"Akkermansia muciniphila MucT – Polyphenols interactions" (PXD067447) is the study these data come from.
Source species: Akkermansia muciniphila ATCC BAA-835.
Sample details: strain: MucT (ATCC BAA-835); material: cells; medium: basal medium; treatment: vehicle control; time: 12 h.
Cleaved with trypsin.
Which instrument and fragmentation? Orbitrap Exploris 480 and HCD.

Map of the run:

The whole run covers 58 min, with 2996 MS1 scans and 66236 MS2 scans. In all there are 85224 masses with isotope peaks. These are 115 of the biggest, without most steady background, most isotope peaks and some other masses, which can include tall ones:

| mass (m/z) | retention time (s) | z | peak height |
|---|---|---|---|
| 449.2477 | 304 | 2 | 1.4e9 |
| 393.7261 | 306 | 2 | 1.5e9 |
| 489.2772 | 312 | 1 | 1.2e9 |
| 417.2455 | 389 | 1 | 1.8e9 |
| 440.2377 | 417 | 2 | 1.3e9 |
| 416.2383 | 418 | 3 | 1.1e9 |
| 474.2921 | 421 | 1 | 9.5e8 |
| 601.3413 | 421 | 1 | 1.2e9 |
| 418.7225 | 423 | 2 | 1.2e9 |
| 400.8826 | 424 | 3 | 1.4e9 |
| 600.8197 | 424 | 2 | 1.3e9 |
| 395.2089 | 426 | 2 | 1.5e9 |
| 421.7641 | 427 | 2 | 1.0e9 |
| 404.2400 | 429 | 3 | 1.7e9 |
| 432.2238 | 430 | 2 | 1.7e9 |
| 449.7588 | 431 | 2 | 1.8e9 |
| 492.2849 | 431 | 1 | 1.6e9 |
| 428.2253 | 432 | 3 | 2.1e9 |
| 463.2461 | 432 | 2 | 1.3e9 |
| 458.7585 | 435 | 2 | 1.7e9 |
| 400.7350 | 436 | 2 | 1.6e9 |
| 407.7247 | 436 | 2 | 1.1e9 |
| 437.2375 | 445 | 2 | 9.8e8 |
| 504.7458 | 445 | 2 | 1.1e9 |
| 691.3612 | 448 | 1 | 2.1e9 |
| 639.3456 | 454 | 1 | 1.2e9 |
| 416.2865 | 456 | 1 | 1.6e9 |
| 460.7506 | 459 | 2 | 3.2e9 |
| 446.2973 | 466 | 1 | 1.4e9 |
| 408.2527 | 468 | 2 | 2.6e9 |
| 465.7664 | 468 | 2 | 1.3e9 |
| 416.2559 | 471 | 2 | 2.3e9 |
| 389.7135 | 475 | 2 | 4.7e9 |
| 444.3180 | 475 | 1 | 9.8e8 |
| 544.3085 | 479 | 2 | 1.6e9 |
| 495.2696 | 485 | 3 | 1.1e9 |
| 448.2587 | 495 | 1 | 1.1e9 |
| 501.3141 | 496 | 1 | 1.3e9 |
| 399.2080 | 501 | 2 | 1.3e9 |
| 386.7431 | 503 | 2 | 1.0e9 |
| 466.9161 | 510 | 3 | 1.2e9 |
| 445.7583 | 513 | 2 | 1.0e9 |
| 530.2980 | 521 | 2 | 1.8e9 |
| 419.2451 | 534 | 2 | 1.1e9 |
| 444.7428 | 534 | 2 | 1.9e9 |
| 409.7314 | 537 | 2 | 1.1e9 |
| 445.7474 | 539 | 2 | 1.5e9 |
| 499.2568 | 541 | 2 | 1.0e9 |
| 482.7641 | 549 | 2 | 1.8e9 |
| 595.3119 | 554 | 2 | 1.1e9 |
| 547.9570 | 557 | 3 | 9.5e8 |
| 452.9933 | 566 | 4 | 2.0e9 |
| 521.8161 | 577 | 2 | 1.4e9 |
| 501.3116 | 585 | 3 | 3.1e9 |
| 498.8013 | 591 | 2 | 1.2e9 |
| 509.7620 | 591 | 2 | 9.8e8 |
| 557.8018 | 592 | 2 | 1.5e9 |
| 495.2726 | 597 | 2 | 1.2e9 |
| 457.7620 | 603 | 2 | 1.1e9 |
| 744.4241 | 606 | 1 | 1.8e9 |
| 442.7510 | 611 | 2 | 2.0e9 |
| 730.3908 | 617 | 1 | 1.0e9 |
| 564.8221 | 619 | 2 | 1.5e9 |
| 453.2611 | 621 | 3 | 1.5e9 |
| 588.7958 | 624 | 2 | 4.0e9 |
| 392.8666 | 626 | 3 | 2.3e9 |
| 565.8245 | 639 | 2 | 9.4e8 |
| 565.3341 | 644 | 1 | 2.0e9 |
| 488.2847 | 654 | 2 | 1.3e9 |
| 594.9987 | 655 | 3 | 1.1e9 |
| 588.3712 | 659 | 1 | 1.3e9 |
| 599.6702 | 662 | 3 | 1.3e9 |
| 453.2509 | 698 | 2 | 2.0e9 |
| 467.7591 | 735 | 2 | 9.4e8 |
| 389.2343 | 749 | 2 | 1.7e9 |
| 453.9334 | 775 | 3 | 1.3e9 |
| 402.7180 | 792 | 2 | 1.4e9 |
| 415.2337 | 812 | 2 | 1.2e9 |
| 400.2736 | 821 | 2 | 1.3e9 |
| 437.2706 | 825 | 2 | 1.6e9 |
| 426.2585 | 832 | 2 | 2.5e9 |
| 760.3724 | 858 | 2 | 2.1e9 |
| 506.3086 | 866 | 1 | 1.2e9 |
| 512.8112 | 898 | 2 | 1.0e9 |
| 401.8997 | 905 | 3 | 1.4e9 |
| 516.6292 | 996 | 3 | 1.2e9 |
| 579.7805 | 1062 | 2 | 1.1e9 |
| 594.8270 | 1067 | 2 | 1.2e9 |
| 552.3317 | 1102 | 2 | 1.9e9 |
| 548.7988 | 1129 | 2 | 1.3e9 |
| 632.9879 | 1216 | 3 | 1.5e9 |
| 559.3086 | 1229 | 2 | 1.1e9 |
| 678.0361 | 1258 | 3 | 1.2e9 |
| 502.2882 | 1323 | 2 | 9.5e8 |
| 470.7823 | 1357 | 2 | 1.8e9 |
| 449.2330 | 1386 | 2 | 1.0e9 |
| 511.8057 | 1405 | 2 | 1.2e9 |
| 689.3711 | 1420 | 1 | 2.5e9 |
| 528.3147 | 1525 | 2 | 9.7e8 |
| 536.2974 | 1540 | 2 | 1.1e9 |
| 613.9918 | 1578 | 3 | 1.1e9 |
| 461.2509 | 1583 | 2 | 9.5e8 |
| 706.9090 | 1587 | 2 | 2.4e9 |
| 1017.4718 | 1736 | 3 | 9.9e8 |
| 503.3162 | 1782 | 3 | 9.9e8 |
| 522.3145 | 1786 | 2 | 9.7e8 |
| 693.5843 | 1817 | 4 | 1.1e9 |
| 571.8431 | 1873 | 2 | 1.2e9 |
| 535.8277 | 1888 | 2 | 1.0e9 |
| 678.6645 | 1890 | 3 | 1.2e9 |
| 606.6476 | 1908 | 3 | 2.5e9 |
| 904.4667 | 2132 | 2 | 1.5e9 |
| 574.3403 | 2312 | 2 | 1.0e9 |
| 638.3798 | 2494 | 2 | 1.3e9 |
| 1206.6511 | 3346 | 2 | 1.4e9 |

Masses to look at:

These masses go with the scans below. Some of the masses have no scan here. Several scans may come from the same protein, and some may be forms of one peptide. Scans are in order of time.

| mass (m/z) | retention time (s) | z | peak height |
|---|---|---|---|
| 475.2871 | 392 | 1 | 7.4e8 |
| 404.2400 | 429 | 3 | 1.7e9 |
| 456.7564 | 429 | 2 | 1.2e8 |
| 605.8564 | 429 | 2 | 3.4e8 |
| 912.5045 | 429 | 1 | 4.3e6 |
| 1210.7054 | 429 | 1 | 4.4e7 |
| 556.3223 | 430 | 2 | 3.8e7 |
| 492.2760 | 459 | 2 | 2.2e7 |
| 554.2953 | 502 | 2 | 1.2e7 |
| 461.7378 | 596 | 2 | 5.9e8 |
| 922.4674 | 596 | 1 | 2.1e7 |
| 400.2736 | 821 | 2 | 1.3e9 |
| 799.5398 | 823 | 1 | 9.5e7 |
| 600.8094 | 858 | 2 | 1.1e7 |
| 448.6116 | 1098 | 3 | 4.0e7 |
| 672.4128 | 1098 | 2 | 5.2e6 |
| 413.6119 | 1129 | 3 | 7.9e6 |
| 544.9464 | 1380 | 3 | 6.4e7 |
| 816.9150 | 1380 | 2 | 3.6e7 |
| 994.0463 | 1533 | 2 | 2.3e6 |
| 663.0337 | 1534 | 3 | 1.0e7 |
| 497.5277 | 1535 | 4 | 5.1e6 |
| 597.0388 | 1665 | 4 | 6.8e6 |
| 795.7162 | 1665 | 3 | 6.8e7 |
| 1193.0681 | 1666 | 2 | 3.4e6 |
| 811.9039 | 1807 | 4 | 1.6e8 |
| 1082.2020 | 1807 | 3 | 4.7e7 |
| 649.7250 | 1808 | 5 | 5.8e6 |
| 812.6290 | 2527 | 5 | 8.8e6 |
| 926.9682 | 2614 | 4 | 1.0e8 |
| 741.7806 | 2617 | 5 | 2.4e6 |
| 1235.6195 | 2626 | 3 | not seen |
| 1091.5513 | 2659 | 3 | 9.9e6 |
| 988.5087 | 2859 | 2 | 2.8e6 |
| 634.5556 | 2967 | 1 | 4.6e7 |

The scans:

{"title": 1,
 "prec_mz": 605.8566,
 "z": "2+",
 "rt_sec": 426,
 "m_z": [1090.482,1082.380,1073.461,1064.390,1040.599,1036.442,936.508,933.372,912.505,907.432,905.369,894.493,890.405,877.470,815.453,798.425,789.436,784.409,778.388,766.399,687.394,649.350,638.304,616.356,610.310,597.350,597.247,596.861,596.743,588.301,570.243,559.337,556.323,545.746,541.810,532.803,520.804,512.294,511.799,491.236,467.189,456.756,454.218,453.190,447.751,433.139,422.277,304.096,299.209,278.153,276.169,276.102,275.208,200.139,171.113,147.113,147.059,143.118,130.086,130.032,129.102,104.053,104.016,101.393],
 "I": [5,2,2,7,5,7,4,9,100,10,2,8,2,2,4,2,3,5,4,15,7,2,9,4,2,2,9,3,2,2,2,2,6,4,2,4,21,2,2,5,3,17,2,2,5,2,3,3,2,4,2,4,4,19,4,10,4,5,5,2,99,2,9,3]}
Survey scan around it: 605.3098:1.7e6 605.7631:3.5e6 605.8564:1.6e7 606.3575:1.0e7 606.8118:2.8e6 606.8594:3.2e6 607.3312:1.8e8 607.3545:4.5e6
Ranked matches:
#1 VAKPQAGHFKK (99%)
Fragment assignments: 147.113 is y1 | 275.208 is y2 | 422.277 is y3 | 559.337 is y4 | 616.356 is y5 | 687.394 is y6 | 815.453 is y7 | 912.505 is y8 | 456.756 is y8^2+ | 1040.599 is y9 | 520.804 is y9^2+ | 556.323 is y10^2+ | 171.113 is b2 | 299.209 is b3 | 789.436 is b8 | 936.508 is b9 | 532.803 is b10^2+ | 129.102 is y1-18 | 130.086 is y1-17 | 798.425 is y7-17 | 512.294 is y9-17^2+ | 143.118 is a2 | 200.139 is int(AK) | 276.169 is int(FK) | 491.236 is int(PQAGH) | 638.304 is int(PQAGHF)

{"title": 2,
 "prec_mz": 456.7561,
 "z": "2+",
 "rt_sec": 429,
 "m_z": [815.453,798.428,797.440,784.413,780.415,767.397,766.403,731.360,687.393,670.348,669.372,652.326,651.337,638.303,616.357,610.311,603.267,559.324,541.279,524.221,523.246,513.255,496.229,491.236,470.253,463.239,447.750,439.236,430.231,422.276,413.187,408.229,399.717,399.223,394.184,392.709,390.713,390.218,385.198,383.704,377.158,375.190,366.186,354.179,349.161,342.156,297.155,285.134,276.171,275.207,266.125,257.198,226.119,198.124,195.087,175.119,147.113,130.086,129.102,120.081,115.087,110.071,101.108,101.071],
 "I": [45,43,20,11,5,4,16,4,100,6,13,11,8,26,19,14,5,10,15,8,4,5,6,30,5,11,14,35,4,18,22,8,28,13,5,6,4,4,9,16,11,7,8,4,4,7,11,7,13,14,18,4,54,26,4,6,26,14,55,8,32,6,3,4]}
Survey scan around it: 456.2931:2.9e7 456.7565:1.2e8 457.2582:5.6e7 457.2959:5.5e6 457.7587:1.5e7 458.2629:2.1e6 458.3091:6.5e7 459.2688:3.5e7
Compared with scan 1, the neutral mass is about 298.20 Da lighter. The peaks in common include scan 1's y1, y2, y3, y5, y6 and y7. Shifted by that mass, divided by the ion's charge: that scan's b8 to 491.236 (b5 here), b9 to 638.303 (b6 here), b10^2+ to 383.704 (b7^2+ here).
Ranked matches:
#1 PQAGHFKK (99%)
Fragment assignments: 147.113 is y1 | 275.207 is y2 | 422.276 is y3 | 616.357 is y5 | 687.393 is y6 | 815.453 is y7 | 408.229 is y7^2+ | 226.119 is b2 | 297.155 is b3 | 354.179 is b4 | 491.236 is b5 | 638.303 is b6 | 766.403 is b7 | 383.704 is b7^2+ | 129.102 is y1-18 | 130.086 is y1-17 | 257.198 is y2-18 | 798.428 is y7-17 | 399.717 is y7-17^2+ | 375.190 is b7-17^2+ | 198.124 is a2 | 463.239 is a5 | 610.311 is a6 | 447.750 is precursor-18^2+ | 195.087 is int(GH) | 266.125 is int(AGH) | 276.171 is int(FK) | 285.134 is int(HF) | 342.156 is int(GHF) | 394.184 is int(QAGH) | 470.253 is int(GHFK) | 101.071 is imm. Q | 101.108 is imm. K | 110.071 is imm. H | 120.081 is imm. F

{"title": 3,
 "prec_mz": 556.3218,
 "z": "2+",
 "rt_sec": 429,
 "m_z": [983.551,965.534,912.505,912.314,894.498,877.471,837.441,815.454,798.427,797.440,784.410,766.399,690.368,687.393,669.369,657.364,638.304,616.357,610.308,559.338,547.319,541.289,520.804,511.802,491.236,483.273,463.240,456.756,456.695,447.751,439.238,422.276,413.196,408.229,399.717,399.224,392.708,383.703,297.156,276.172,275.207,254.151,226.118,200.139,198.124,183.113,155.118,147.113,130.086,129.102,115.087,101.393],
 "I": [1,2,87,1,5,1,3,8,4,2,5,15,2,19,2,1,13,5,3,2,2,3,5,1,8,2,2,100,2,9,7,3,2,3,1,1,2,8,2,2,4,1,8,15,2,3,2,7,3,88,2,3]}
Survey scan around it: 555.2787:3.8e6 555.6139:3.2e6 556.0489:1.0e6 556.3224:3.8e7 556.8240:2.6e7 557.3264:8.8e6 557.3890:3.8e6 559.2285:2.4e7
Relative to scan 1, the neutral mass is about 99.07 Da lighter. The two peak together, so the shorter may have broken off the longer in the ion source. Shared peaks include scan 1's y3, y4, y5, y6, y7, y8, y8^2+ and y9^2+. Shifted by that mass, divided by the ion's charge: scan 1's b3 to 200.139 (b2 here), b8 to 690.368 (b7 here), b9 to 837.441 (b8 here), b10^2+ to 483.273 (b9^2+ here).
Ranked matches:
#1 AKPQAGHFKK (99%)
Fragment assignments: 147.113 is y1 | 275.207 is y2 | 422.276 is y3 | 559.338 is y4 | 616.357 is y5 | 687.393 is y6 | 815.454 is y7 | 408.229 is y7^2+ | 912.505 is y8 | 456.756 is y8^2+ | 520.804 is y9^2+ | 200.139 is b2 | 690.368 is b7 | 837.441 is b8 | 965.534 is b9 | 483.273 is b9^2+ | 129.102 is y1-18 | 130.086 is y1-17 | 798.427 is y7-17 | 399.717 is y7-17^2+ | 183.113 is b2-17 | 547.319 is precursor-18^2+ | 198.124 is int(PQ-28) | 226.118 is int(PQ) | 276.172 is int(FK) | 297.156 is int(PQA) | 413.196 is int(AGHF) | 491.236 is int(PQAGH) | 638.304 is int(PQAGHF)

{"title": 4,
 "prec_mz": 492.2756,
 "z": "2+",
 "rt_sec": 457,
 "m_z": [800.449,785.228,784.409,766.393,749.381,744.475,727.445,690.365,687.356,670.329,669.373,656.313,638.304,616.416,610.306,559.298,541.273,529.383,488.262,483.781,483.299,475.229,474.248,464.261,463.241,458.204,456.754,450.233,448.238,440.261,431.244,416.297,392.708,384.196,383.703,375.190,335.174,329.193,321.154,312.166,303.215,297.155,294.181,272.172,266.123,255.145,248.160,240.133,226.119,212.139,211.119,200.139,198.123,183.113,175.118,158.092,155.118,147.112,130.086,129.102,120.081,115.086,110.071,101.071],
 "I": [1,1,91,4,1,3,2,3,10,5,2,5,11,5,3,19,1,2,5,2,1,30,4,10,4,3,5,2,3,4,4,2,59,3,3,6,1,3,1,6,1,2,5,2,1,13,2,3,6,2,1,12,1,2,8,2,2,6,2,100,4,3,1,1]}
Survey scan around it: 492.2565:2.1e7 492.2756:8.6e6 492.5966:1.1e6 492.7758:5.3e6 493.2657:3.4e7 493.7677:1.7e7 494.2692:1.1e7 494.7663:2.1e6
Compared with scan 3, this peptide measures about 128.09 Da lighter. The peaks in common include scan 3's b2, b7 and y1. Moved by the same mass: scan 3's y3 to 294.181 (y2 here), y4 to 431.244 (y3 here), y5 to 488.262 (y4 here), y6 to 559.298 (y5 here), y7 to 687.356 (y6 here).
Ranked matches:
#1 AKPQAGHFK (99%)
Fragment assignments: 147.112 is y1 | 294.181 is y2 | 431.244 is y3 | 488.262 is y4 | 559.298 is y5 | 687.356 is y6 | 784.409 is y7 | 392.708 is y7^2+ | 456.754 is y8^2+ | 200.139 is b2 | 690.365 is b7 | 129.102 is y1-18 | 130.086 is y1-17 | 670.329 is y6-17 | 384.196 is y7-17^2+ | 448.238 is y8-17^2+ | 183.113 is b2-17 | 240.133 is b5-17^2+ | 198.123 is int(PQ-28) | 226.119 is int(PQ) | 266.123 is int(AGH) | 297.155 is int(PQA) | 638.304 is int(PQAGHF) | 101.071 is imm. Q | 110.071 is imm. H | 120.081 is imm. F

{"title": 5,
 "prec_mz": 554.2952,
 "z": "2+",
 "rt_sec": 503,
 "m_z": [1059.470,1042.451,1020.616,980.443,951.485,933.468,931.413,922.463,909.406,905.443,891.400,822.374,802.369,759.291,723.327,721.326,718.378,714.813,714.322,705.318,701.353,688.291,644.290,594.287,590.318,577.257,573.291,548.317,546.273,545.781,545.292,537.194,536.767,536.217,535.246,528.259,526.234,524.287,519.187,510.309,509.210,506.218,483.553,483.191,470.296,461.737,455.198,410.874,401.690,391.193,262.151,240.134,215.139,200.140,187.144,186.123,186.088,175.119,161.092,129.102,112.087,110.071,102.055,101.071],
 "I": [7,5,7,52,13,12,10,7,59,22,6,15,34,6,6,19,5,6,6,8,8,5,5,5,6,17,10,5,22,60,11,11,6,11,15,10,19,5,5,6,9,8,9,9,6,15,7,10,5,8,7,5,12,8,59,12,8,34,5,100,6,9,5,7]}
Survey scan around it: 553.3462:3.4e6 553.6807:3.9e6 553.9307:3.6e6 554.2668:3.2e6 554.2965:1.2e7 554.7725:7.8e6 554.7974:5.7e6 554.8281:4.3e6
Ranked matches:
#1 GKGFQGAMRR (90%)
Fragment assignments: 175.119 is y1 | 590.318 is y5 | 718.378 is y6 | 922.463 is y8 | 461.737 is y8^2+ | 186.123 is b2 | 933.468 is b9 | 573.291 is y5-17 | 701.353 is y6-17 | 905.443 is y8-17 | 545.292 is precursor-18^2+ | 545.781 is precursor-17^2+ | 101.071 is imm. Q | 112.087 is imm. R-17
Looks chimeric with: TLEEKQEPQADESR [z=3] - 215.139 is b2 | 262.151 is y2 | 391.193 is y3 | 506.218 is y4 | 577.257 is y5 | 705.318 is y6 | 802.369 is y7 | 931.413 is y8 | 1059.470 is y9

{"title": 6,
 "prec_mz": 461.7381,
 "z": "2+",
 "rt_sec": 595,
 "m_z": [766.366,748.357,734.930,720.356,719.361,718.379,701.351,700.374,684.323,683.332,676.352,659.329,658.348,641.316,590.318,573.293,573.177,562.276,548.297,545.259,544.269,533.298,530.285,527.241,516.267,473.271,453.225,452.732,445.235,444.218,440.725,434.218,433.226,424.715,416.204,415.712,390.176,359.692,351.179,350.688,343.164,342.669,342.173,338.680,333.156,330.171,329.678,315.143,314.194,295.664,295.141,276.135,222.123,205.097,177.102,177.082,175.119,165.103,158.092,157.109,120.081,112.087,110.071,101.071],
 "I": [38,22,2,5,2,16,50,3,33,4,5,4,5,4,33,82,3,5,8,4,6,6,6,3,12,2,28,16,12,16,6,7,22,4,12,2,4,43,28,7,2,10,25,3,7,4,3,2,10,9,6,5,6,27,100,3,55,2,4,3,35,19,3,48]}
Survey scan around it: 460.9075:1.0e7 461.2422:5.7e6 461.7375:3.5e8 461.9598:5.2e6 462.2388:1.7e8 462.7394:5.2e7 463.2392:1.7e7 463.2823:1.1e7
Against scan 5, the neutral mass is about 185.11 Da lighter. Shared peaks include scan 5's y1, y5 and y6. Shifted by that mass: that scan's b9 to 748.357 (b7 here).
Ranked matches:
#1 GFQGAMRR (99%)
Fragment assignments: 175.119 is y1 | 533.298 is y4 | 590.318 is y5 | 295.664 is y5^2+ | 718.379 is y6 | 359.692 is y6^2+ | 433.226 is y7^2+ | 205.097 is b2 | 333.156 is b3 | 390.176 is b4 | 748.357 is b7 | 157.109 is y1-18 | 158.092 is y1-17 | 314.194 is y2-17 | 445.235 is y3-17 | 516.267 is y4-17 | 573.293 is y5-17 | 701.351 is y6-17 | 351.179 is y6-17^2+ | 424.715 is y7-17^2+ | 315.143 is b3-18 | 177.102 is a2 | 720.356 is a7 | 452.732 is precursor-18^2+ | 453.225 is precursor-17^2+ | 276.135 is int(FQ) | 416.204 is int(GAMR) | 101.071 is imm. Q | 112.087 is imm. R-17 | 120.081 is imm. F

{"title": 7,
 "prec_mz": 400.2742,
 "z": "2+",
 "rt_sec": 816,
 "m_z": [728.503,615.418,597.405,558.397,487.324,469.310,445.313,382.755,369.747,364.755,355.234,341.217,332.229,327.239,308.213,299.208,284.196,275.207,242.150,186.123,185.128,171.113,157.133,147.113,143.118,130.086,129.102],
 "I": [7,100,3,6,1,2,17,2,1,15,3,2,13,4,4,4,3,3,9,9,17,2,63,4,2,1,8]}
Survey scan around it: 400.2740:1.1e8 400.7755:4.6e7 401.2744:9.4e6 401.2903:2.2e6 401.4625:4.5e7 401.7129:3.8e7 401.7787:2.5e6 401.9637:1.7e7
Ranked matches:
#1 ALGLIGKK (99%)
Fragment assignments: 147.113 is y1 | 275.207 is y2 | 332.229 is y3 | 445.313 is y4 | 558.397 is y5 | 615.418 is y6 | 308.213 is y6^2+ | 728.503 is y7 | 364.755 is y7^2+ | 185.128 is b2 | 242.150 is b3 | 355.234 is b4 | 129.102 is y1-18 | 130.086 is y1-17 | 157.133 is a2 | 327.239 is a4 | 143.118 is int(LG-28) | 171.113 is int(LG) | 186.123 is int(GK) | 284.196 is int(LGL) | 299.208 is int(IGK) | 341.217 is int(GLIG)

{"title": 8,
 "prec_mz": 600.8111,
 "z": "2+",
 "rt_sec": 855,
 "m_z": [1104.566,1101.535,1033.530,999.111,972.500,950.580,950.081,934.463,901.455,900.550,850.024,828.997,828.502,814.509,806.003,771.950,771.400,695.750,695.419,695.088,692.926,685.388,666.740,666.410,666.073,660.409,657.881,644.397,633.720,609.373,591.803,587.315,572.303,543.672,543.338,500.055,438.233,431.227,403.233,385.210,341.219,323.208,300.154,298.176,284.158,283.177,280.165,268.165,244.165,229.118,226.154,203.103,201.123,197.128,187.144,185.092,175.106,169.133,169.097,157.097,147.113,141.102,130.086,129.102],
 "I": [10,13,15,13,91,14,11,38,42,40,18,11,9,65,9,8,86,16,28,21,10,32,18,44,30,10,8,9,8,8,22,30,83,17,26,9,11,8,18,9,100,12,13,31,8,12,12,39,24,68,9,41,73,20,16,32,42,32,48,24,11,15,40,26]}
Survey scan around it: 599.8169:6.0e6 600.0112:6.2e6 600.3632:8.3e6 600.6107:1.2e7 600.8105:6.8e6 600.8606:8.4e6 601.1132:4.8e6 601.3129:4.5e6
Ranked matches:
#1 VEASELPAEGAK (99%)
Fragment assignments: 147.113 is y1 | 572.303 is y6 | 685.388 is y7 | 901.455 is y9 | 972.500 is y10 | 1101.535 is y11 | 229.118 is b2 | 300.154 is b3 | 129.102 is y1-18 | 130.086 is y1-17 | 201.123 is a2 | 591.803 is precursor-18^2+

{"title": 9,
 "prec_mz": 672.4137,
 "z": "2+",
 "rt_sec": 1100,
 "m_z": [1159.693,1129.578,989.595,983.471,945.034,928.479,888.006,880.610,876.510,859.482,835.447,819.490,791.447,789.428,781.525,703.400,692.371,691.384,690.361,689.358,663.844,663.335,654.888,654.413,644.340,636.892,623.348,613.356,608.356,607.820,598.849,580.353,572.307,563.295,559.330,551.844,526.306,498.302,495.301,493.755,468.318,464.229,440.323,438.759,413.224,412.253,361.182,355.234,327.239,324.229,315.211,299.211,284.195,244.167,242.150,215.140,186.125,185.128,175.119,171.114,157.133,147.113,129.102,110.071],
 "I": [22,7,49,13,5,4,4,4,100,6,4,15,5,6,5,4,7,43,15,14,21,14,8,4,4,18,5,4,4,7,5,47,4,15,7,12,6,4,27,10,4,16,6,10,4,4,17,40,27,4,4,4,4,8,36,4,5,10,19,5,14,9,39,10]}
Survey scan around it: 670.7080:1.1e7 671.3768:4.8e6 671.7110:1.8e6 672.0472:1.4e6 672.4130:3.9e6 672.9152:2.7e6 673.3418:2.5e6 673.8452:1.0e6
Compared with scan 7, this peptide measures about 544.28 Da heavier. Shared peaks include scan 7's b2, b3 and b4. Shifted by that mass: that scan's y1 to 691.384 (y6 here), y2 to 819.490 (y7 here), y3 to 876.510 (y8 here), y4 to 989.595 (y9 here), y6 to 1159.693 (y11 here).
Ranked matches:
#1 ALGLIGKKVGMTR (99%)
Fragment assignments: 175.119 is y1 | 464.229 is y4 | 563.295 is y5 | 691.384 is y6 | 819.490 is y7 | 876.510 is y8 | 438.759 is y8^2+ | 989.595 is y9 | 495.301 is y9^2+ | 551.844 is y10^2+ | 1159.693 is y11 | 580.353 is y11^2+ | 636.892 is y12^2+ | 185.128 is b2 | 242.150 is b3 | 355.234 is b4 | 468.318 is b5 | 781.525 is b8 | 859.482 is y8-17 | 157.133 is a2 | 327.239 is a4 | 440.323 is a5 | 171.114 is int(LG) | 186.125 is int(GK) | 284.195 is int(LGL) | 299.211 is int(IGK)

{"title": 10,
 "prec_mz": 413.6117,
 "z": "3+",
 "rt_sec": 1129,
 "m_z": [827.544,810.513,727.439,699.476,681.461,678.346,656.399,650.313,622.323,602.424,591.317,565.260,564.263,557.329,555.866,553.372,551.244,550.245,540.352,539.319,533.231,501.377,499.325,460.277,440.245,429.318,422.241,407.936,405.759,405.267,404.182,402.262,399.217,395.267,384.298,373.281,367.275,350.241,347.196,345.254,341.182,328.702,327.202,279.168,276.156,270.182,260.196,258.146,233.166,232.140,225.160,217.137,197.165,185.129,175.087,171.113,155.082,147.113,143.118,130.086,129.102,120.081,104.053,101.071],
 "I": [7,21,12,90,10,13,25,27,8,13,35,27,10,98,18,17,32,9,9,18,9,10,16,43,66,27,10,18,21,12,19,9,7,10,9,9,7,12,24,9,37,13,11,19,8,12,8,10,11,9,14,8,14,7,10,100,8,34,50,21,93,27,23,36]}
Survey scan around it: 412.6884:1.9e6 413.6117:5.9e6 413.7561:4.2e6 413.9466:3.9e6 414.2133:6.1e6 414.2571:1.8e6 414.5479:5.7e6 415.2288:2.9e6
Ranked matches:
#1 KLGIQPTKLLK (99%)
Fragment assignments: 147.113 is y1 | 260.196 is y2 | 373.281 is y3 | 501.377 is y4 | 602.424 is y5 | 699.476 is y6 | 350.241 is y6^2+ | 499.325 is y9^2+ | 555.866 is y10^2+ | 540.352 is b5 | 129.102 is y1-18 | 130.086 is y1-17 | 681.461 is y6-18 | 810.513 is y7-17 | 405.267 is y7-18^2+ | 405.759 is y7-17^2+ | 225.160 is b2-17 | 395.267 is b4-17 | 407.936 is precursor-17^3+ | 327.202 is int(PTK) | 553.372 is int(PTKLL) | 101.071 is imm. Q
Looks chimeric with: KSDYGVMLAEK [z=3] - 276.156 is y2 | 460.277 is y4 | 551.244 is b5 | 591.317 is y5 | 650.313 is b6

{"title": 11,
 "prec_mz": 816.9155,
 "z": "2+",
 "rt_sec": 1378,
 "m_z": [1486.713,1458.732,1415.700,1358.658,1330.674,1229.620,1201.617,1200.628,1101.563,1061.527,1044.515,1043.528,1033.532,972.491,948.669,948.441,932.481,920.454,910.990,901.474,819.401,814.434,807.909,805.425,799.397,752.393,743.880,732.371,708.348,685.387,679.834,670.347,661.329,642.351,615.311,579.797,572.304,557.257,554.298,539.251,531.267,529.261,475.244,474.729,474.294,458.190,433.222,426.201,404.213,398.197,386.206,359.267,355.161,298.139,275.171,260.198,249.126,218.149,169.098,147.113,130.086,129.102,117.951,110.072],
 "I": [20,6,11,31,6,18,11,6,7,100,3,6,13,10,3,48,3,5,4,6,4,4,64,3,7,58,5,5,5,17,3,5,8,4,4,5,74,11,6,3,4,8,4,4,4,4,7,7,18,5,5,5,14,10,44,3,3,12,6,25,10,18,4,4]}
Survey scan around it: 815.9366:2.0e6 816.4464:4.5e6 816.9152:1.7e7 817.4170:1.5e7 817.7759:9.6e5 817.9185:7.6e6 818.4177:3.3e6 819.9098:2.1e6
Compared with scan 8, this peptide measures about 432.21 Da heavier. Recurring here: scan 8's y1, y6, y7, y9 and y10. Shifted by that mass: that scan's b2 to 661.329 (b5 here), b3 to 732.371 (b6 here).
Ranked matches:
#1 EFRVEASELPAEGAK (99%)
Fragment assignments: 147.113 is y1 | 218.149 is y2 | 275.171 is y3 | 404.213 is y4 | 475.244 is y5 | 572.304 is y6 | 685.387 is y7 | 814.434 is y8 | 901.474 is y9 | 972.491 is y10 | 1200.628 is y12 | 752.393 is y14^2+ | 433.222 is b3 | 661.329 is b5 | 732.371 is b6 | 819.401 is b7 | 948.441 is b8 | 474.729 is b8^2+ | 1061.527 is b9 | 531.267 is b9^2+ | 579.797 is b10^2+ | 1229.620 is b11 | 615.311 is b11^2+ | 1358.658 is b12 | 679.834 is b12^2+ | 1415.700 is b13 | 708.348 is b13^2+ | 1486.713 is b14 | 129.102 is y1-18 | 130.086 is y1-17 | 386.206 is y4-18 | 554.298 is y6-18 | 670.347 is y13-17^2+ | 743.880 is y14-17^2+ | 1043.528 is b9-18 | 1044.515 is b9-17 | 249.126 is a2 | 920.454 is a8 | 1033.532 is a9 | 1201.617 is a11 | 1458.732 is a14 | 807.909 is precursor-18^2+ | 169.098 is int(PA) | 298.139 is int(PAE) | 355.161 is int(PAEG) | 426.201 is int(PAEGA)

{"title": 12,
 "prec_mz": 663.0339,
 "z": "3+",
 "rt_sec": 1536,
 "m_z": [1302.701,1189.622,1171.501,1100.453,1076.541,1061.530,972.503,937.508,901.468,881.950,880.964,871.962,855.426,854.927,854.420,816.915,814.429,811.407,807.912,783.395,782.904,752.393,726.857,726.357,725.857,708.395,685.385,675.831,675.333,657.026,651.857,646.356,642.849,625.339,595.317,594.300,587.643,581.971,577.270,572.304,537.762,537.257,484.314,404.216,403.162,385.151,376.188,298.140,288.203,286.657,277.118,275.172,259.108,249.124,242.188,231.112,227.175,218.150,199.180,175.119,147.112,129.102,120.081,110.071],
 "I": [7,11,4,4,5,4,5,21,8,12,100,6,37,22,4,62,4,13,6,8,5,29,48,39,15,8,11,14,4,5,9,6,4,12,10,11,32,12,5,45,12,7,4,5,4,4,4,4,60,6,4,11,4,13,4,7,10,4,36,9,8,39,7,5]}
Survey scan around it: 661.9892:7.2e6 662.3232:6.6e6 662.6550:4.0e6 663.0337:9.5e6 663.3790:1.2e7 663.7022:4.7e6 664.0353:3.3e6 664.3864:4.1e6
Relative to scan 11, this peptide measures about 354.26 Da heavier. The peaks in common include scan 11's y3, y4, y6, y7, y8, y9, y10 and y14^2+. Moved by the same mass, divided by the ion's charge: scan 11's b8 to 1302.701 (b11 here), b8^2+ to 651.857 (b11^2+ here), b9^2+ to 708.395 (b12^2+ here).
Ranked matches:
#1 LLKEFRVEASELPAEGAK (99%)
Fragment assignments: 147.112 is y1 | 218.150 is y2 | 275.172 is y3 | 404.216 is y4 | 572.304 is y6 | 286.657 is y6^2+ | 685.385 is y7 | 814.429 is y8 | 901.468 is y9 | 972.503 is y10 | 752.393 is y14^2+ | 816.915 is y15^2+ | 880.964 is y16^2+ | 587.643 is y16^3+ | 937.508 is y17^2+ | 625.339 is y17^3+ | 227.175 is b2 | 484.314 is b4 | 1302.701 is b11 | 651.857 is b11^2+ | 708.395 is b12^2+ | 129.102 is y1-18 | 807.912 is y15-18^2+ | 871.962 is y16-18^2+ | 642.849 is b11-18^2+ | 199.180 is a2 | 657.026 is precursor-18^3+ | 242.188 is int(LK) | 249.124 is int(EF-28) | 259.108 is int(EF-18) | 277.118 is int(EF) | 298.140 is int(PAE) | 120.081 is imm. F

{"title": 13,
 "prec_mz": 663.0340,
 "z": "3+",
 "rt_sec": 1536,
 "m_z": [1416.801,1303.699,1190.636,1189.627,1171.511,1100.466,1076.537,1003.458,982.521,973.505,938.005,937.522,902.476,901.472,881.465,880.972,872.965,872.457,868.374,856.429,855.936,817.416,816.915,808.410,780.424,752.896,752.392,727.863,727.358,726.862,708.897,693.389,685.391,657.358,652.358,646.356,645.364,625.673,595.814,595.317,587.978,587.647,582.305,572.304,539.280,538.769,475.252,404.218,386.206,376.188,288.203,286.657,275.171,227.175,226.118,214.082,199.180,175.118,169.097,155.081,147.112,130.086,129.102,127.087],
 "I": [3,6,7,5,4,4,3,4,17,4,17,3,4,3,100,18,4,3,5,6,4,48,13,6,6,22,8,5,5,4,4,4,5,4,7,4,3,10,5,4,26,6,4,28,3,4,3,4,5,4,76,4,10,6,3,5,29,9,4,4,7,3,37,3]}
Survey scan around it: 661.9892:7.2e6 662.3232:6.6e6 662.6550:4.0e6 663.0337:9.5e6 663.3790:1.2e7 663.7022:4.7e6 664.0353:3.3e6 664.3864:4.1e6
The same precursor as scan 12 and at about the same time. Recurring here: scan 12's y6^2+, y7, y9, y14^2+, y15^2+, y16^2+, y16^3+ and y17^2+.
Ranked matches:
#1 LLKEFRVEASELPAEGAK (99%)
Fragment assignments: 147.112 is y1 | 275.171 is y3 | 404.218 is y4 | 475.252 is y5 | 572.304 is y6 | 286.657 is y6^2+ | 685.391 is y7 | 901.472 is y9 | 752.392 is y14^2+ | 816.915 is y15^2+ | 880.972 is y16^2+ | 587.647 is y16^3+ | 937.522 is y17^2+ | 227.175 is b2 | 129.102 is y1-18 | 130.086 is y1-17 | 386.206 is y4-18 | 808.410 is y15-17^2+ | 872.457 is y16-17^2+ | 199.180 is a2 | 657.358 is precursor-17^3+ | 872.965 is y16-17^2+ isotope | 902.476 is y9 isotope

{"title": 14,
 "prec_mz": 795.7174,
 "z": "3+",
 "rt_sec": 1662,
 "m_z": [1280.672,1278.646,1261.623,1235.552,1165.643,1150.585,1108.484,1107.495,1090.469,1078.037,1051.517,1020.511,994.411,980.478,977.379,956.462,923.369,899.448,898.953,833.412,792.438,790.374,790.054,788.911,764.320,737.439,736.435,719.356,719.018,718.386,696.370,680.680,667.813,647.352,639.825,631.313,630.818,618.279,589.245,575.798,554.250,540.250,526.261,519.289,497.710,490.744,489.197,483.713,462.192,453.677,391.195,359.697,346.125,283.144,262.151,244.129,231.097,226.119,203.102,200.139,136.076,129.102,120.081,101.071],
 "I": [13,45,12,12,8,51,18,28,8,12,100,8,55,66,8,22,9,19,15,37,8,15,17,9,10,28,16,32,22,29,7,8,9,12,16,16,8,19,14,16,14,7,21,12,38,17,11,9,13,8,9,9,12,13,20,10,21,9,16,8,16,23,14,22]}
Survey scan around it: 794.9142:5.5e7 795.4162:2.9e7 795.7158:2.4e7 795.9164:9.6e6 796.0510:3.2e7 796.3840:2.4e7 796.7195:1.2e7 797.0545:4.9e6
Ranked matches:
#1 TEDKDGYNAIQVAFDAQKESR (99%)
Fragment assignments: 262.151 is y2 | 391.195 is y3 | 519.289 is y4 | 647.352 is y5 | 718.386 is y6 | 359.697 is y6^2+ | 833.412 is y7 | 980.478 is y8 | 490.744 is y8^2+ | 1051.517 is y9 | 526.261 is y9^2+ | 1150.585 is y10 | 575.798 is y10^2+ | 1278.646 is y11 | 639.825 is y11^2+ | 696.370 is y12^2+ | 788.911 is y14^2+ | 898.953 is y16^2+ | 956.462 is y17^2+ | 1020.511 is y18^2+ | 680.680 is y18^3+ | 1078.037 is y19^2+ | 719.018 is y19^3+ | 231.097 is b2 | 346.125 is b3 | 589.245 is b5 | 923.369 is b8 | 462.192 is b8^2+ | 994.411 is b9 | 497.710 is b9^2+ | 1107.495 is b10 | 554.250 is b10^2+ | 1235.552 is b11 | 618.279 is b11^2+ | 667.813 is b12^2+ | 1261.623 is y11-17 | 630.818 is y11-18^2+ | 631.313 is y11-17^2+ | 453.677 is b8-17^2+ | 977.379 is b9-17 | 489.197 is b9-17^2+ | 1090.469 is b10-17 | 203.102 is a2 | 244.129 is int(DK) | 101.071 is imm. Q | 120.081 is imm. F | 136.076 is imm. Y | 719.356 is y19^3+ isotope | 899.448 is y16^2+ isotope

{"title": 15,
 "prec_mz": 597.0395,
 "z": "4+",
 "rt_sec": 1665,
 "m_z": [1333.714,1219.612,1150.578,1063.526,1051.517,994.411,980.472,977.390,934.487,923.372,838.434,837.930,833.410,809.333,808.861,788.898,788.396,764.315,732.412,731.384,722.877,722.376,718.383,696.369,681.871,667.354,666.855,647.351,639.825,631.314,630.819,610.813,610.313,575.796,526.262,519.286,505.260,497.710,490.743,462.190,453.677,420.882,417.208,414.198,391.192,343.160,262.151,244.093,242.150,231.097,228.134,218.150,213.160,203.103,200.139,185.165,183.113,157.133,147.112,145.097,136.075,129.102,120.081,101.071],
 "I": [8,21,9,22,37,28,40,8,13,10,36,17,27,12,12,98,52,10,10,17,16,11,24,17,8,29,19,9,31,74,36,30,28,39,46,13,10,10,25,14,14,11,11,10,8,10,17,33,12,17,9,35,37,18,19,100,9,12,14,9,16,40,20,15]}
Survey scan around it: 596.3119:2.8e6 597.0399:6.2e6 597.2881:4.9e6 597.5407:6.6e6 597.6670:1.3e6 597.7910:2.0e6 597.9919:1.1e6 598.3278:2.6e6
Same neutral mass as scan 14, in a different charge state and at about the same time. Shared peaks include scan 14's y8^2+, y9, y9^2+, y10, y10^2+, y11^2+, y12^2+ and y14^2+.
Ranked matches:
#1 TEDKDGYNAIQVAFDAQKESR (99%)
Fragment assignments: 262.151 is y2 | 391.192 is y3 | 519.286 is y4 | 647.351 is y5 | 718.383 is y6 | 833.410 is y7 | 417.208 is y7^2+ | 980.472 is y8 | 490.743 is y8^2+ | 1051.517 is y9 | 526.262 is y9^2+ | 1150.578 is y10 | 575.796 is y10^2+ | 639.825 is y11^2+ | 696.369 is y12^2+ | 788.898 is y14^2+ | 231.097 is b2 | 809.333 is b7 | 923.372 is b8 | 462.190 is b8^2+ | 994.411 is b9 | 497.710 is b9^2+ | 630.819 is y11-18^2+ | 631.314 is y11-17^2+ | 722.877 is y13-18^2+ | 453.677 is b8-17^2+ | 977.390 is b9-17 | 203.103 is a2 | 200.139 is int(QV-28) | 228.134 is int(QV) | 242.150 is int(IQ) | 101.071 is imm. Q | 120.081 is imm. F | 136.075 is imm. Y

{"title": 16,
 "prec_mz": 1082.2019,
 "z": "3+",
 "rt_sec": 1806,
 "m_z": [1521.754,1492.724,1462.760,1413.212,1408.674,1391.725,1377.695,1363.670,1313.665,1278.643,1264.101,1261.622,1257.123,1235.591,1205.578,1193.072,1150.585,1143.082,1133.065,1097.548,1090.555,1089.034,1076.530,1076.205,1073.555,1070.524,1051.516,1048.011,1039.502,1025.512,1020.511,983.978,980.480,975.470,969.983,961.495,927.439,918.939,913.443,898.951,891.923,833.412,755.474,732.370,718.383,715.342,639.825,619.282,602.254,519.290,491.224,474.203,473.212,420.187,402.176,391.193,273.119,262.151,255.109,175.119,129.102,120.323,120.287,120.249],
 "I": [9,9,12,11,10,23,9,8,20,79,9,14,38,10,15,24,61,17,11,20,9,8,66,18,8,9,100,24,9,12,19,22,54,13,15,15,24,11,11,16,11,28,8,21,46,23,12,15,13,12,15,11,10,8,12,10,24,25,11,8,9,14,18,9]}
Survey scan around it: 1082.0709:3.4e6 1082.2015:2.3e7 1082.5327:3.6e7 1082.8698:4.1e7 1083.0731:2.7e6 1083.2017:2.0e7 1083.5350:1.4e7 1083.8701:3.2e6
Compared with scan 14, the neutral mass is about 859.45 Da heavier. Shared peaks include scan 14's y7, y8, y9, y10, y11, y11^2+, y16^2+ and y18^2+. Moved by the same mass, divided by the ion's charge: scan 14's b2 to 1090.555 (b10 here), b3 to 1205.578 (b11 here), b8^2+ to 891.923 (b16^2+ here), b9^2+ to 927.439 (b17^2+ here), b10^2+ to 983.978 (b18^2+ here).
Ranked matches:
#1 GNTFAQIKTEDKDGYNAIQVAFDAQKESR (99%)
Fragment assignments: 175.119 is y1 | 262.151 is y2 | 391.193 is y3 | 519.290 is y4 | 718.383 is y6 | 833.412 is y7 | 980.480 is y8 | 1051.516 is y9 | 1150.585 is y10 | 1278.643 is y11 | 639.825 is y11^2+ | 1391.725 is y12 | 1462.760 is y13 | 898.951 is y16^2+ | 1020.511 is y18^2+ | 1193.072 is y21^2+ | 1257.123 is y22^2+ | 1313.665 is y23^2+ | 1377.695 is y24^2+ | 1413.212 is y25^2+ | 273.119 is b3 | 420.187 is b4 | 491.224 is b5 | 619.282 is b6 | 732.370 is b7 | 1090.555 is b10 | 1205.578 is b11 | 891.923 is b16^2+ | 927.439 is b17^2+ | 983.978 is b18^2+ | 1048.011 is b19^2+ | 1097.548 is b20^2+ | 1133.065 is b21^2+ | 1264.101 is b23^2+ | 1363.670 is b25^2+ | 1261.622 is y11-17 | 255.109 is b3-18 | 402.176 is b4-18 | 473.212 is b5-18 | 474.203 is b5-17 | 602.254 is b6-17 | 715.342 is b7-17 | 975.470 is b18-17^2+ | 1039.502 is b19-17^2+ | 1089.034 is b20-17^2+ | 1076.205 is precursor-18^3+ | 1076.530 is precursor-17^3+

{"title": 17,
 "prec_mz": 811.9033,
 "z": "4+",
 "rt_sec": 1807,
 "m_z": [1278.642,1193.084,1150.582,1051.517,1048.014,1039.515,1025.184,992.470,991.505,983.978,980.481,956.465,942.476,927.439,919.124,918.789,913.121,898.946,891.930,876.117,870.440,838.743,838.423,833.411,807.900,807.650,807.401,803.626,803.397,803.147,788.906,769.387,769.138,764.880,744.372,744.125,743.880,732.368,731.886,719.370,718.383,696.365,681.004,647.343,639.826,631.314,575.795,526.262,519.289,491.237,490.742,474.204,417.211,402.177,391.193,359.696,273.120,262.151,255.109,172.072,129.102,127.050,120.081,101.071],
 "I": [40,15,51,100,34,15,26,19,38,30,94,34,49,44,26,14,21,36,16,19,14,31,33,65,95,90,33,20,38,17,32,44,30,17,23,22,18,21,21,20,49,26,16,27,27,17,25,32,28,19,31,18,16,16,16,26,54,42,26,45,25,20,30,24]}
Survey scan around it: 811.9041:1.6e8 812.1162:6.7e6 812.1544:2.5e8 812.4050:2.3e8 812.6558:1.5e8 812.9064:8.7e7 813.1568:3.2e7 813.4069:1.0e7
The same neutral mass as scan 16, at another charge and at about the same time. Shared peaks include that scan's y7, y8, y9, y10, y11, y11^2+, y16^2+ and y21^2+.
Ranked matches:
#1 GNTFAQIKTEDKDGYNAIQVAFDAQKESR (99%)
Fragment assignments: 262.151 is y2 | 391.193 is y3 | 519.289 is y4 | 647.343 is y5 | 718.383 is y6 | 359.696 is y6^2+ | 833.411 is y7 | 417.211 is y7^2+ | 980.481 is y8 | 490.742 is y8^2+ | 1051.517 is y9 | 526.262 is y9^2+ | 1150.582 is y10 | 575.795 is y10^2+ | 1278.642 is y11 | 639.826 is y11^2+ | 696.365 is y12^2+ | 731.886 is y13^2+ | 788.906 is y14^2+ | 870.440 is y15^2+ | 898.946 is y16^2+ | 956.465 is y17^2+ | 1193.084 is y21^2+ | 838.423 is y22^3+ | 876.117 is y23^3+ | 918.789 is y24^3+ | 942.476 is y25^3+ | 991.505 is y26^3+ | 743.880 is y26^4+ | 1025.184 is y27^3+ | 769.138 is y27^4+ | 172.072 is b2 | 273.120 is b3 | 732.368 is b7 | 891.930 is b16^2+ | 927.439 is b17^2+ | 983.978 is b18^2+ | 1048.014 is b19^2+ | 631.314 is y11-17^2+ | 255.109 is b3-18 | 402.177 is b4-18 | 474.204 is b5-17 | 744.372 is b14-18^2+ | 807.401 is precursor-18^4+ | 807.650 is precursor-17^4+ | 101.071 is imm. Q | 120.081 is imm. F | 744.125 is y26^4+ isotope | 769.387 is y27^4+ isotope | 807.900 is precursor-17^4+ isotope | 919.124 is y24^3+ isotope

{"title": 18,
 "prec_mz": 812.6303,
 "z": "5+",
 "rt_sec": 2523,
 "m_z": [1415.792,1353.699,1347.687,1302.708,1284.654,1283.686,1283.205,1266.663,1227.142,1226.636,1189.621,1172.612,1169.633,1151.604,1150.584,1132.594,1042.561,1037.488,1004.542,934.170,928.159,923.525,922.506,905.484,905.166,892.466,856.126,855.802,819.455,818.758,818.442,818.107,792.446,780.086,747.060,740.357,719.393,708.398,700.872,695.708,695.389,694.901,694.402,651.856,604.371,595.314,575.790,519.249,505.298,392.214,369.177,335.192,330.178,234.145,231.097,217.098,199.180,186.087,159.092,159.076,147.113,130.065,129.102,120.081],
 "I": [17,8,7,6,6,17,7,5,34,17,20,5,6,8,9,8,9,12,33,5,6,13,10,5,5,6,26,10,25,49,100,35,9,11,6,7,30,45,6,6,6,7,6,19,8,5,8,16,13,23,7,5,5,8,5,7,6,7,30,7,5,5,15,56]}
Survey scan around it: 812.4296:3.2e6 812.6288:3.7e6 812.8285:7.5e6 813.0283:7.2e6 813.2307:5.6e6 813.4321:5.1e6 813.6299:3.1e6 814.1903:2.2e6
Compared with scan 12, this peptide measures about 2072.04 Da heavier. Recurring here: that scan's b11, b11^2+, b12^2+ and y1.
Ranked matches:
#1 LLKEFRVEASELPAEGAKDPGVDLFSAGQWVDVIGTSK (90%)
Fragment assignments: 147.113 is y1 | 234.145 is y2 | 335.192 is y3 | 392.214 is y4 | 505.298 is y5 | 604.371 is y6 | 719.393 is y7 | 1004.542 is y9 | 1132.594 is y10 | 1189.621 is y11 | 595.314 is y11^2+ | 1347.687 is y13 | 1302.708 is b11 | 651.856 is b11^2+ | 1415.792 is b12 | 708.398 is b12^2+ | 792.446 is b14^2+ | 1042.561 is b19^2+ | 1226.636 is b23^2+ | 129.102 is y1-18 | 199.180 is a2 | 1353.699 is precursor^3+ | 159.076 is int(AS) | 186.087 is int(GQ) | 369.177 is int(DPGV) | 120.081 is imm. F | 1227.142 is b23^2+ isotope

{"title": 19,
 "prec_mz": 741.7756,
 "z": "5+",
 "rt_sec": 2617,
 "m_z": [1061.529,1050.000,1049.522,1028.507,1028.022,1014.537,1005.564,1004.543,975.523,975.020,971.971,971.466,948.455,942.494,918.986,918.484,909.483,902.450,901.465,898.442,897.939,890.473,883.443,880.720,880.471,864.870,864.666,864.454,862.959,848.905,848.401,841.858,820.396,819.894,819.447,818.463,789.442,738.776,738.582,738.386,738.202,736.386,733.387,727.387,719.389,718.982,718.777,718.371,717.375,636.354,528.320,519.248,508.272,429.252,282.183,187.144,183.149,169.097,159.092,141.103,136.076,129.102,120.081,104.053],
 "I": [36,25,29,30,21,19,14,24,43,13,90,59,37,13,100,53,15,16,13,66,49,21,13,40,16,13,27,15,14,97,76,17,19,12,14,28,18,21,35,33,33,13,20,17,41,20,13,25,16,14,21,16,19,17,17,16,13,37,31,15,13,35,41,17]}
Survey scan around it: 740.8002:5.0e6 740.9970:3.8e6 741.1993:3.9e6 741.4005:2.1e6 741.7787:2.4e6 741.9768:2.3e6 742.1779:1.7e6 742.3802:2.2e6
Against scan 18, the neutral mass is about 354.27 Da lighter. Shared peaks include scan 18's y7 and y9. Shifted by that mass, divided by the ion's charge: that scan's b11 to 948.455 (b8 here), b12 to 1061.529 (b9 here), b23^2+ to 1049.522 (b20^2+ here).
Ranked matches:
#1 EFRVEASELPAEGAKDPGVDLFSAGQWVDVIGTSK (60%)
Fragment assignments: 719.389 is y7 | 818.463 is y8 | 1004.543 is y9 | 948.455 is b8 | 1061.529 is b9 | 1049.522 is b20^2+ | 129.102 is y1-18 | 159.092 is y3-18^2+ | 902.450 is y17-18^2+ | 120.081 is imm. F

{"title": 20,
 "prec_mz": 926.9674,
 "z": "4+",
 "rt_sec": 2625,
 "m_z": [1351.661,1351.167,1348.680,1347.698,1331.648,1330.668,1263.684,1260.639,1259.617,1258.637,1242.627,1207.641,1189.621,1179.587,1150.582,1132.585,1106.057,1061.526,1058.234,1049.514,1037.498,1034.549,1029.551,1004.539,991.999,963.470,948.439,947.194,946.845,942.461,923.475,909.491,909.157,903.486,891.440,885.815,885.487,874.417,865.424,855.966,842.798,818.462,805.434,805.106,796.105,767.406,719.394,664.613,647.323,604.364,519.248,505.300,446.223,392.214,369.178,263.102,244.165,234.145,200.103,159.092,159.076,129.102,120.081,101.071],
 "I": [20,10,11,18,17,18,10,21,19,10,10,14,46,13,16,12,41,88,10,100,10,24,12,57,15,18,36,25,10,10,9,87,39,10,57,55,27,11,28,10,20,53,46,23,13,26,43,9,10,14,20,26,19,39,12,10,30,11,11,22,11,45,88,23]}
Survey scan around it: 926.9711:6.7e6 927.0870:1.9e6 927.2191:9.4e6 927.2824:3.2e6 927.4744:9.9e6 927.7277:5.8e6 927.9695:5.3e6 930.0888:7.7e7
Relative to scan 18, this peptide measures about 354.27 Da lighter. The peaks in common include that scan's y4, y5, y6, y7, y9, y10, y11 and y13. Shifted by that mass, divided by the ion's charge: scan 18's b11 to 948.439 (b8 here), b12 to 1061.526 (b9 here), b19^2+ to 865.424 (b16^2+ here), b23^2+ to 1049.514 (b20^2+ here).
Ranked matches:
#1 EFRVEASELPAEGAKDPGVDLFSAGQWVDVIGTSK (99%)
Fragment assignments: 234.145 is y2 | 392.214 is y4 | 505.300 is y5 | 604.364 is y6 | 719.394 is y7 | 818.462 is y8 | 1004.539 is y9 | 1132.585 is y10 | 1189.621 is y11 | 1260.639 is y12 | 1347.698 is y13 | 948.439 is b8 | 1061.526 is b9 | 865.424 is b16^2+ | 942.461 is b18^2+ | 991.999 is b19^2+ | 1049.514 is b20^2+ | 1106.057 is b21^2+ | 1179.587 is b22^2+ | 1258.637 is b24^2+ | 1351.167 is b26^2+ | 129.102 is y1-18 | 159.092 is y3-18^2+ | 1242.627 is y12-18 | 1330.668 is y13-17 | 1037.498 is y20-17^2+ | 159.076 is int(AS) | 369.178 is int(DPGV) | 101.071 is imm. Q | 120.081 is imm. F | 1351.661 is b26^2+ isotope

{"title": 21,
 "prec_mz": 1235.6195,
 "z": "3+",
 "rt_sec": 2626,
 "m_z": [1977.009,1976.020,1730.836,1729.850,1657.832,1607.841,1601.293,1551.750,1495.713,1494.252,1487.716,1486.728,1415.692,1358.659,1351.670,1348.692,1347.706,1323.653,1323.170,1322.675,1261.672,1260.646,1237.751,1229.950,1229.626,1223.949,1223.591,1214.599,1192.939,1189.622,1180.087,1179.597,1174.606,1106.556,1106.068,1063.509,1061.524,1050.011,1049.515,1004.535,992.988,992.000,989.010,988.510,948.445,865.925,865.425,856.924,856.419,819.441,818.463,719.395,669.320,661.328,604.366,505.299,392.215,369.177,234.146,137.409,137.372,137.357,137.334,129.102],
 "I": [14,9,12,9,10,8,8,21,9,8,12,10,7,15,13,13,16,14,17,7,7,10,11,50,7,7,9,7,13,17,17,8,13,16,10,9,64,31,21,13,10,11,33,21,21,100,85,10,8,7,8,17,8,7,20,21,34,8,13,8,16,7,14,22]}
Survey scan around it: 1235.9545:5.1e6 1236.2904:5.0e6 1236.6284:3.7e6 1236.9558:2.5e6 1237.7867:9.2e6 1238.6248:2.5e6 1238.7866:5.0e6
The same neutral mass as scan 20, at another charge and at about the same time. Recurring here: that scan's y5, y6, y7, y8, y9, y11, y12 and y13.
Ranked matches:
#1 EFRVEASELPAEGAKDPGVDLFSAGQWVDVIGTSK (99%)
Fragment assignments: 234.146 is y2 | 392.215 is y4 | 505.299 is y5 | 604.366 is y6 | 719.395 is y7 | 818.463 is y8 | 1004.535 is y9 | 1189.622 is y11 | 1260.646 is y12 | 1347.706 is y13 | 1607.841 is y15 | 1976.020 is y19 | 988.510 is y19^2+ | 1322.675 is y26^2+ | 661.328 is b5 | 948.445 is b8 | 1061.524 is b9 | 1229.626 is b11 | 1358.659 is b12 | 1415.692 is b13 | 1486.728 is b14 | 1729.850 is b16 | 865.425 is b16^2+ | 992.000 is b19^2+ | 1049.515 is b20^2+ | 1106.068 is b21^2+ | 1179.597 is b22^2+ | 129.102 is y1-18 | 856.419 is b16-18^2+ | 856.924 is b16-17^2+ | 1214.599 is b23-17^2+ | 1229.950 is precursor-17^3+ | 369.177 is int(DPGV) | 865.925 is b16^2+ isotope | 989.010 is y19^2+ isotope | 1050.011 is b20^2+ isotope | 1323.170 is y26^2+ isotope | 1977.009 is y19 isotope

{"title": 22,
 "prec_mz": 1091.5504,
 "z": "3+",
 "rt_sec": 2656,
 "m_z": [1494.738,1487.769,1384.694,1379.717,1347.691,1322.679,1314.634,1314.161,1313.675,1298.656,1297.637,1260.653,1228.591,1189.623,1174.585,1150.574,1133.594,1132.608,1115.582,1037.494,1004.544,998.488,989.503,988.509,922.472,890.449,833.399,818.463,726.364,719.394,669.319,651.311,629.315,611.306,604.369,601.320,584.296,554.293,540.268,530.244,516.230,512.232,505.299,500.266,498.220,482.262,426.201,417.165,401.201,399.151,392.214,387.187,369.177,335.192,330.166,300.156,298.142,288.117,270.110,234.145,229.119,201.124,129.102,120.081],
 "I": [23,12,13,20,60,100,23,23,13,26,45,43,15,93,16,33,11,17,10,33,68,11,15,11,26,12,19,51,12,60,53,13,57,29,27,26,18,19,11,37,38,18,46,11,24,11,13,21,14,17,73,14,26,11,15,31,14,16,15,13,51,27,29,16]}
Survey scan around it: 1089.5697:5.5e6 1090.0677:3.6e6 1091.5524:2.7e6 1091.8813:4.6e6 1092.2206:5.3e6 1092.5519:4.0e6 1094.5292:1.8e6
Relative to scan 21, the neutral mass is about 432.21 Da lighter. Shared peaks include scan 21's y7, y8, y9, y11, y12, y13, y19^2+ and y26^2+. Moved by the same mass, divided by the ion's charge: scan 21's b5 to 229.119 (b2 here), b8 to 516.230 (b5 here), b9 to 629.315 (b6 here), b16 to 1297.637 (b13 here), b20^2+ to 833.399 (b17^2+ here).
Ranked matches:
#1 VEASELPAEGAKDPGVDLFSAGQWVDVIGTSK (99%)
Fragment assignments: 234.145 is y2 | 335.192 is y3 | 392.214 is y4 | 505.299 is y5 | 604.369 is y6 | 719.394 is y7 | 818.463 is y8 | 1004.544 is y9 | 1132.608 is y10 | 1189.623 is y11 | 1260.653 is y12 | 1347.691 is y13 | 988.509 is y19^2+ | 1322.679 is y26^2+ | 229.119 is b2 | 300.156 is b3 | 387.187 is b4 | 516.230 is b5 | 629.315 is b6 | 726.364 is b7 | 1297.637 is b13 | 833.399 is b17^2+ | 129.102 is y1-18 | 1115.582 is y10-17 | 1313.675 is y26-18^2+ | 1314.161 is y26-17^2+ | 369.177 is b4-18 | 498.220 is b5-18 | 611.306 is b6-18 | 998.488 is b20-17^2+ | 201.124 is a2 | 601.320 is a6 | 270.110 is int(DPG) | 288.117 is int(EAS) | 298.142 is int(PAE) | 330.166 is int(SEL) | 401.201 is int(ASEL) | 417.165 is int(EASE) | 426.201 is int(PAEGA) | 482.262 is int(PGVDL) | 554.293 is int(PAEGAK) | 120.081 is imm. F

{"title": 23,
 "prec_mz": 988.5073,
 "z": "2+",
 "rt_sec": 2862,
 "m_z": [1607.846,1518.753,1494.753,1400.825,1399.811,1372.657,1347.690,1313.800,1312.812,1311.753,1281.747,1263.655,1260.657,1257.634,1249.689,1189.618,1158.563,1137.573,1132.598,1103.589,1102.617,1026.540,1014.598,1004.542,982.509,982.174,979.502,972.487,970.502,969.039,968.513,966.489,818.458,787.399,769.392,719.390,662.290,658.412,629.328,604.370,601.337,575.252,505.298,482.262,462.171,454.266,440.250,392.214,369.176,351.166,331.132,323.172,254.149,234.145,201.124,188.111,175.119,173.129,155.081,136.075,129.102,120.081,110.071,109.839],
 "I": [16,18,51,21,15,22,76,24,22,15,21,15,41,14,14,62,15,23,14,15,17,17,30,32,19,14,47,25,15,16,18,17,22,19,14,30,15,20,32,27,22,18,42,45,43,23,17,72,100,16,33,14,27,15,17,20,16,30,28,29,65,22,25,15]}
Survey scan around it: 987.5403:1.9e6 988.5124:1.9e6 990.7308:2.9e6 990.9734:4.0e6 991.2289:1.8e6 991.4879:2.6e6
Against scan 22, this peptide measures about 1296.63 Da lighter. The peaks in common include that scan's y6, y7, y8, y9, y10, y11, y12 and y13.
Ranked matches:
#1 PGVDLFSAGQWVDVIGTSK (99%)
Fragment assignments: 234.145 is y2 | 392.214 is y4 | 505.298 is y5 | 604.370 is y6 | 719.390 is y7 | 818.458 is y8 | 1004.542 is y9 | 1132.598 is y10 | 1189.618 is y11 | 1260.657 is y12 | 1347.690 is y13 | 1494.753 is y14 | 1607.846 is y15 | 155.081 is b2 | 254.149 is b3 | 369.176 is b4 | 482.262 is b5 | 629.328 is b6 | 787.399 is b8 | 972.487 is b10 | 1158.563 is b11 | 1257.634 is b12 | 1372.657 is b13 | 129.102 is y1-18 | 351.166 is b4-18 | 769.392 is b8-18 | 454.266 is a5 | 601.337 is a6 | 979.502 is precursor-18^2+ | 120.081 is imm. F

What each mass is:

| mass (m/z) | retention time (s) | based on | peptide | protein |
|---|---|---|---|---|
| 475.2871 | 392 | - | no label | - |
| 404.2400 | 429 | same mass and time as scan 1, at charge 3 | VAKPQAGHFKK | rplC |
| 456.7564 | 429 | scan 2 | PQAGHFKK | rplC |
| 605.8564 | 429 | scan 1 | VAKPQAGHFKK | rplC |
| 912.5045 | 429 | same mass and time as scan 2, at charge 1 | PQAGHFKK | rplC |
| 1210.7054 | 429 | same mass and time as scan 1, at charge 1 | VAKPQAGHFKK | rplC |
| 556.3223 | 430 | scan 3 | AKPQAGHFKK | rplC |
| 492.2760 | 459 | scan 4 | AKPQAGHFK | rplC |
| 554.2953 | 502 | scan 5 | GKGFQGAMRR | rplC |
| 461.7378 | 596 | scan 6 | GFQGAMRR | rplC |
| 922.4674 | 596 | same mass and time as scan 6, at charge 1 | GFQGAMRR | rplC |
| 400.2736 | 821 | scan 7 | ALGLIGKK | rplC |
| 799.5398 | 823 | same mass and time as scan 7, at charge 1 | ALGLIGKK | rplC |
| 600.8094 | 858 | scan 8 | VEASELPAEGAK | rplC |
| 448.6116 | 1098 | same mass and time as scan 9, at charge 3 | ALGLIGKKVGMTR | rplC |
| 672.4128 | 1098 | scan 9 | ALGLIGKKVGMTR | rplC |
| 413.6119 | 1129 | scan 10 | KLGIQPTKLLK | rplC |
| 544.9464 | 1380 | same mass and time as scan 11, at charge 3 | EFRVEASELPAEGAK | rplC |
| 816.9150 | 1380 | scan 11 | EFRVEASELPAEGAK | rplC |
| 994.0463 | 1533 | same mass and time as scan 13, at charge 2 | LLKEFRVEASELPAEGAK | rplC |
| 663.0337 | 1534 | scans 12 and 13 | LLKEFRVEASELPAEGAK | rplC |
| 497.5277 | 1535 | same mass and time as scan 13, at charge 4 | LLKEFRVEASELPAEGAK | rplC |
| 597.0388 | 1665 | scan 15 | TEDKDGYNAIQVAFDAQKESR | rplC |
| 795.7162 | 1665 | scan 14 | TEDKDGYNAIQVAFDAQKESR | rplC |
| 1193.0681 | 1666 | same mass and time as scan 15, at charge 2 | TEDKDGYNAIQVAFDAQKESR | rplC |
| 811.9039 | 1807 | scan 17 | GNTFAQIKTEDKDGYNAIQVAFDAQKESR | rplC |
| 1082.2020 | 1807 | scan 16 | GNTFAQIKTEDKDGYNAIQVAFDAQKESR | rplC |
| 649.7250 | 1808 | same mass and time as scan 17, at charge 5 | GNTFAQIKTEDKDGYNAIQVAFDAQKESR | rplC |
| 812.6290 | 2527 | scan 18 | LLKEFRVEASELPAEGAKDPGVDLFSAGQWVDVIGTSK | rplC |
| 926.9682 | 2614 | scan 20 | EFRVEASELPAEGAKDPGVDLFSAGQWVDVIGTSK | rplC |
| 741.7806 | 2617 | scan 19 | EFRVEASELPAEGAKDPGVDLFSAGQWVDVIGTSK (uncertain) | rplC, if the peptide is right |
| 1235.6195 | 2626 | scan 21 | EFRVEASELPAEGAKDPGVDLFSAGQWVDVIGTSK | rplC |
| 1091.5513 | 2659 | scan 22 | VEASELPAEGAKDPGVDLFSAGQWVDVIGTSK | rplC |
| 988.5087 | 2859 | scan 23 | PGVDLFSAGQWVDVIGTSK | rplC |
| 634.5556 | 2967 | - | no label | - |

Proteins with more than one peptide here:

- Scans 1, 2, 3, 4, 5, 6, 7, 8, 9, 10, 11, 12, 13, 14, 15, 16, 17, 18, 20, 21, 22 and 23: 18 peptides of Large ribosomal subunit protein uL3 (rplC, B2UMU0). These scans cover residues 2-14 and 33-127 of its 211 residues. Scan 19 may belong here too.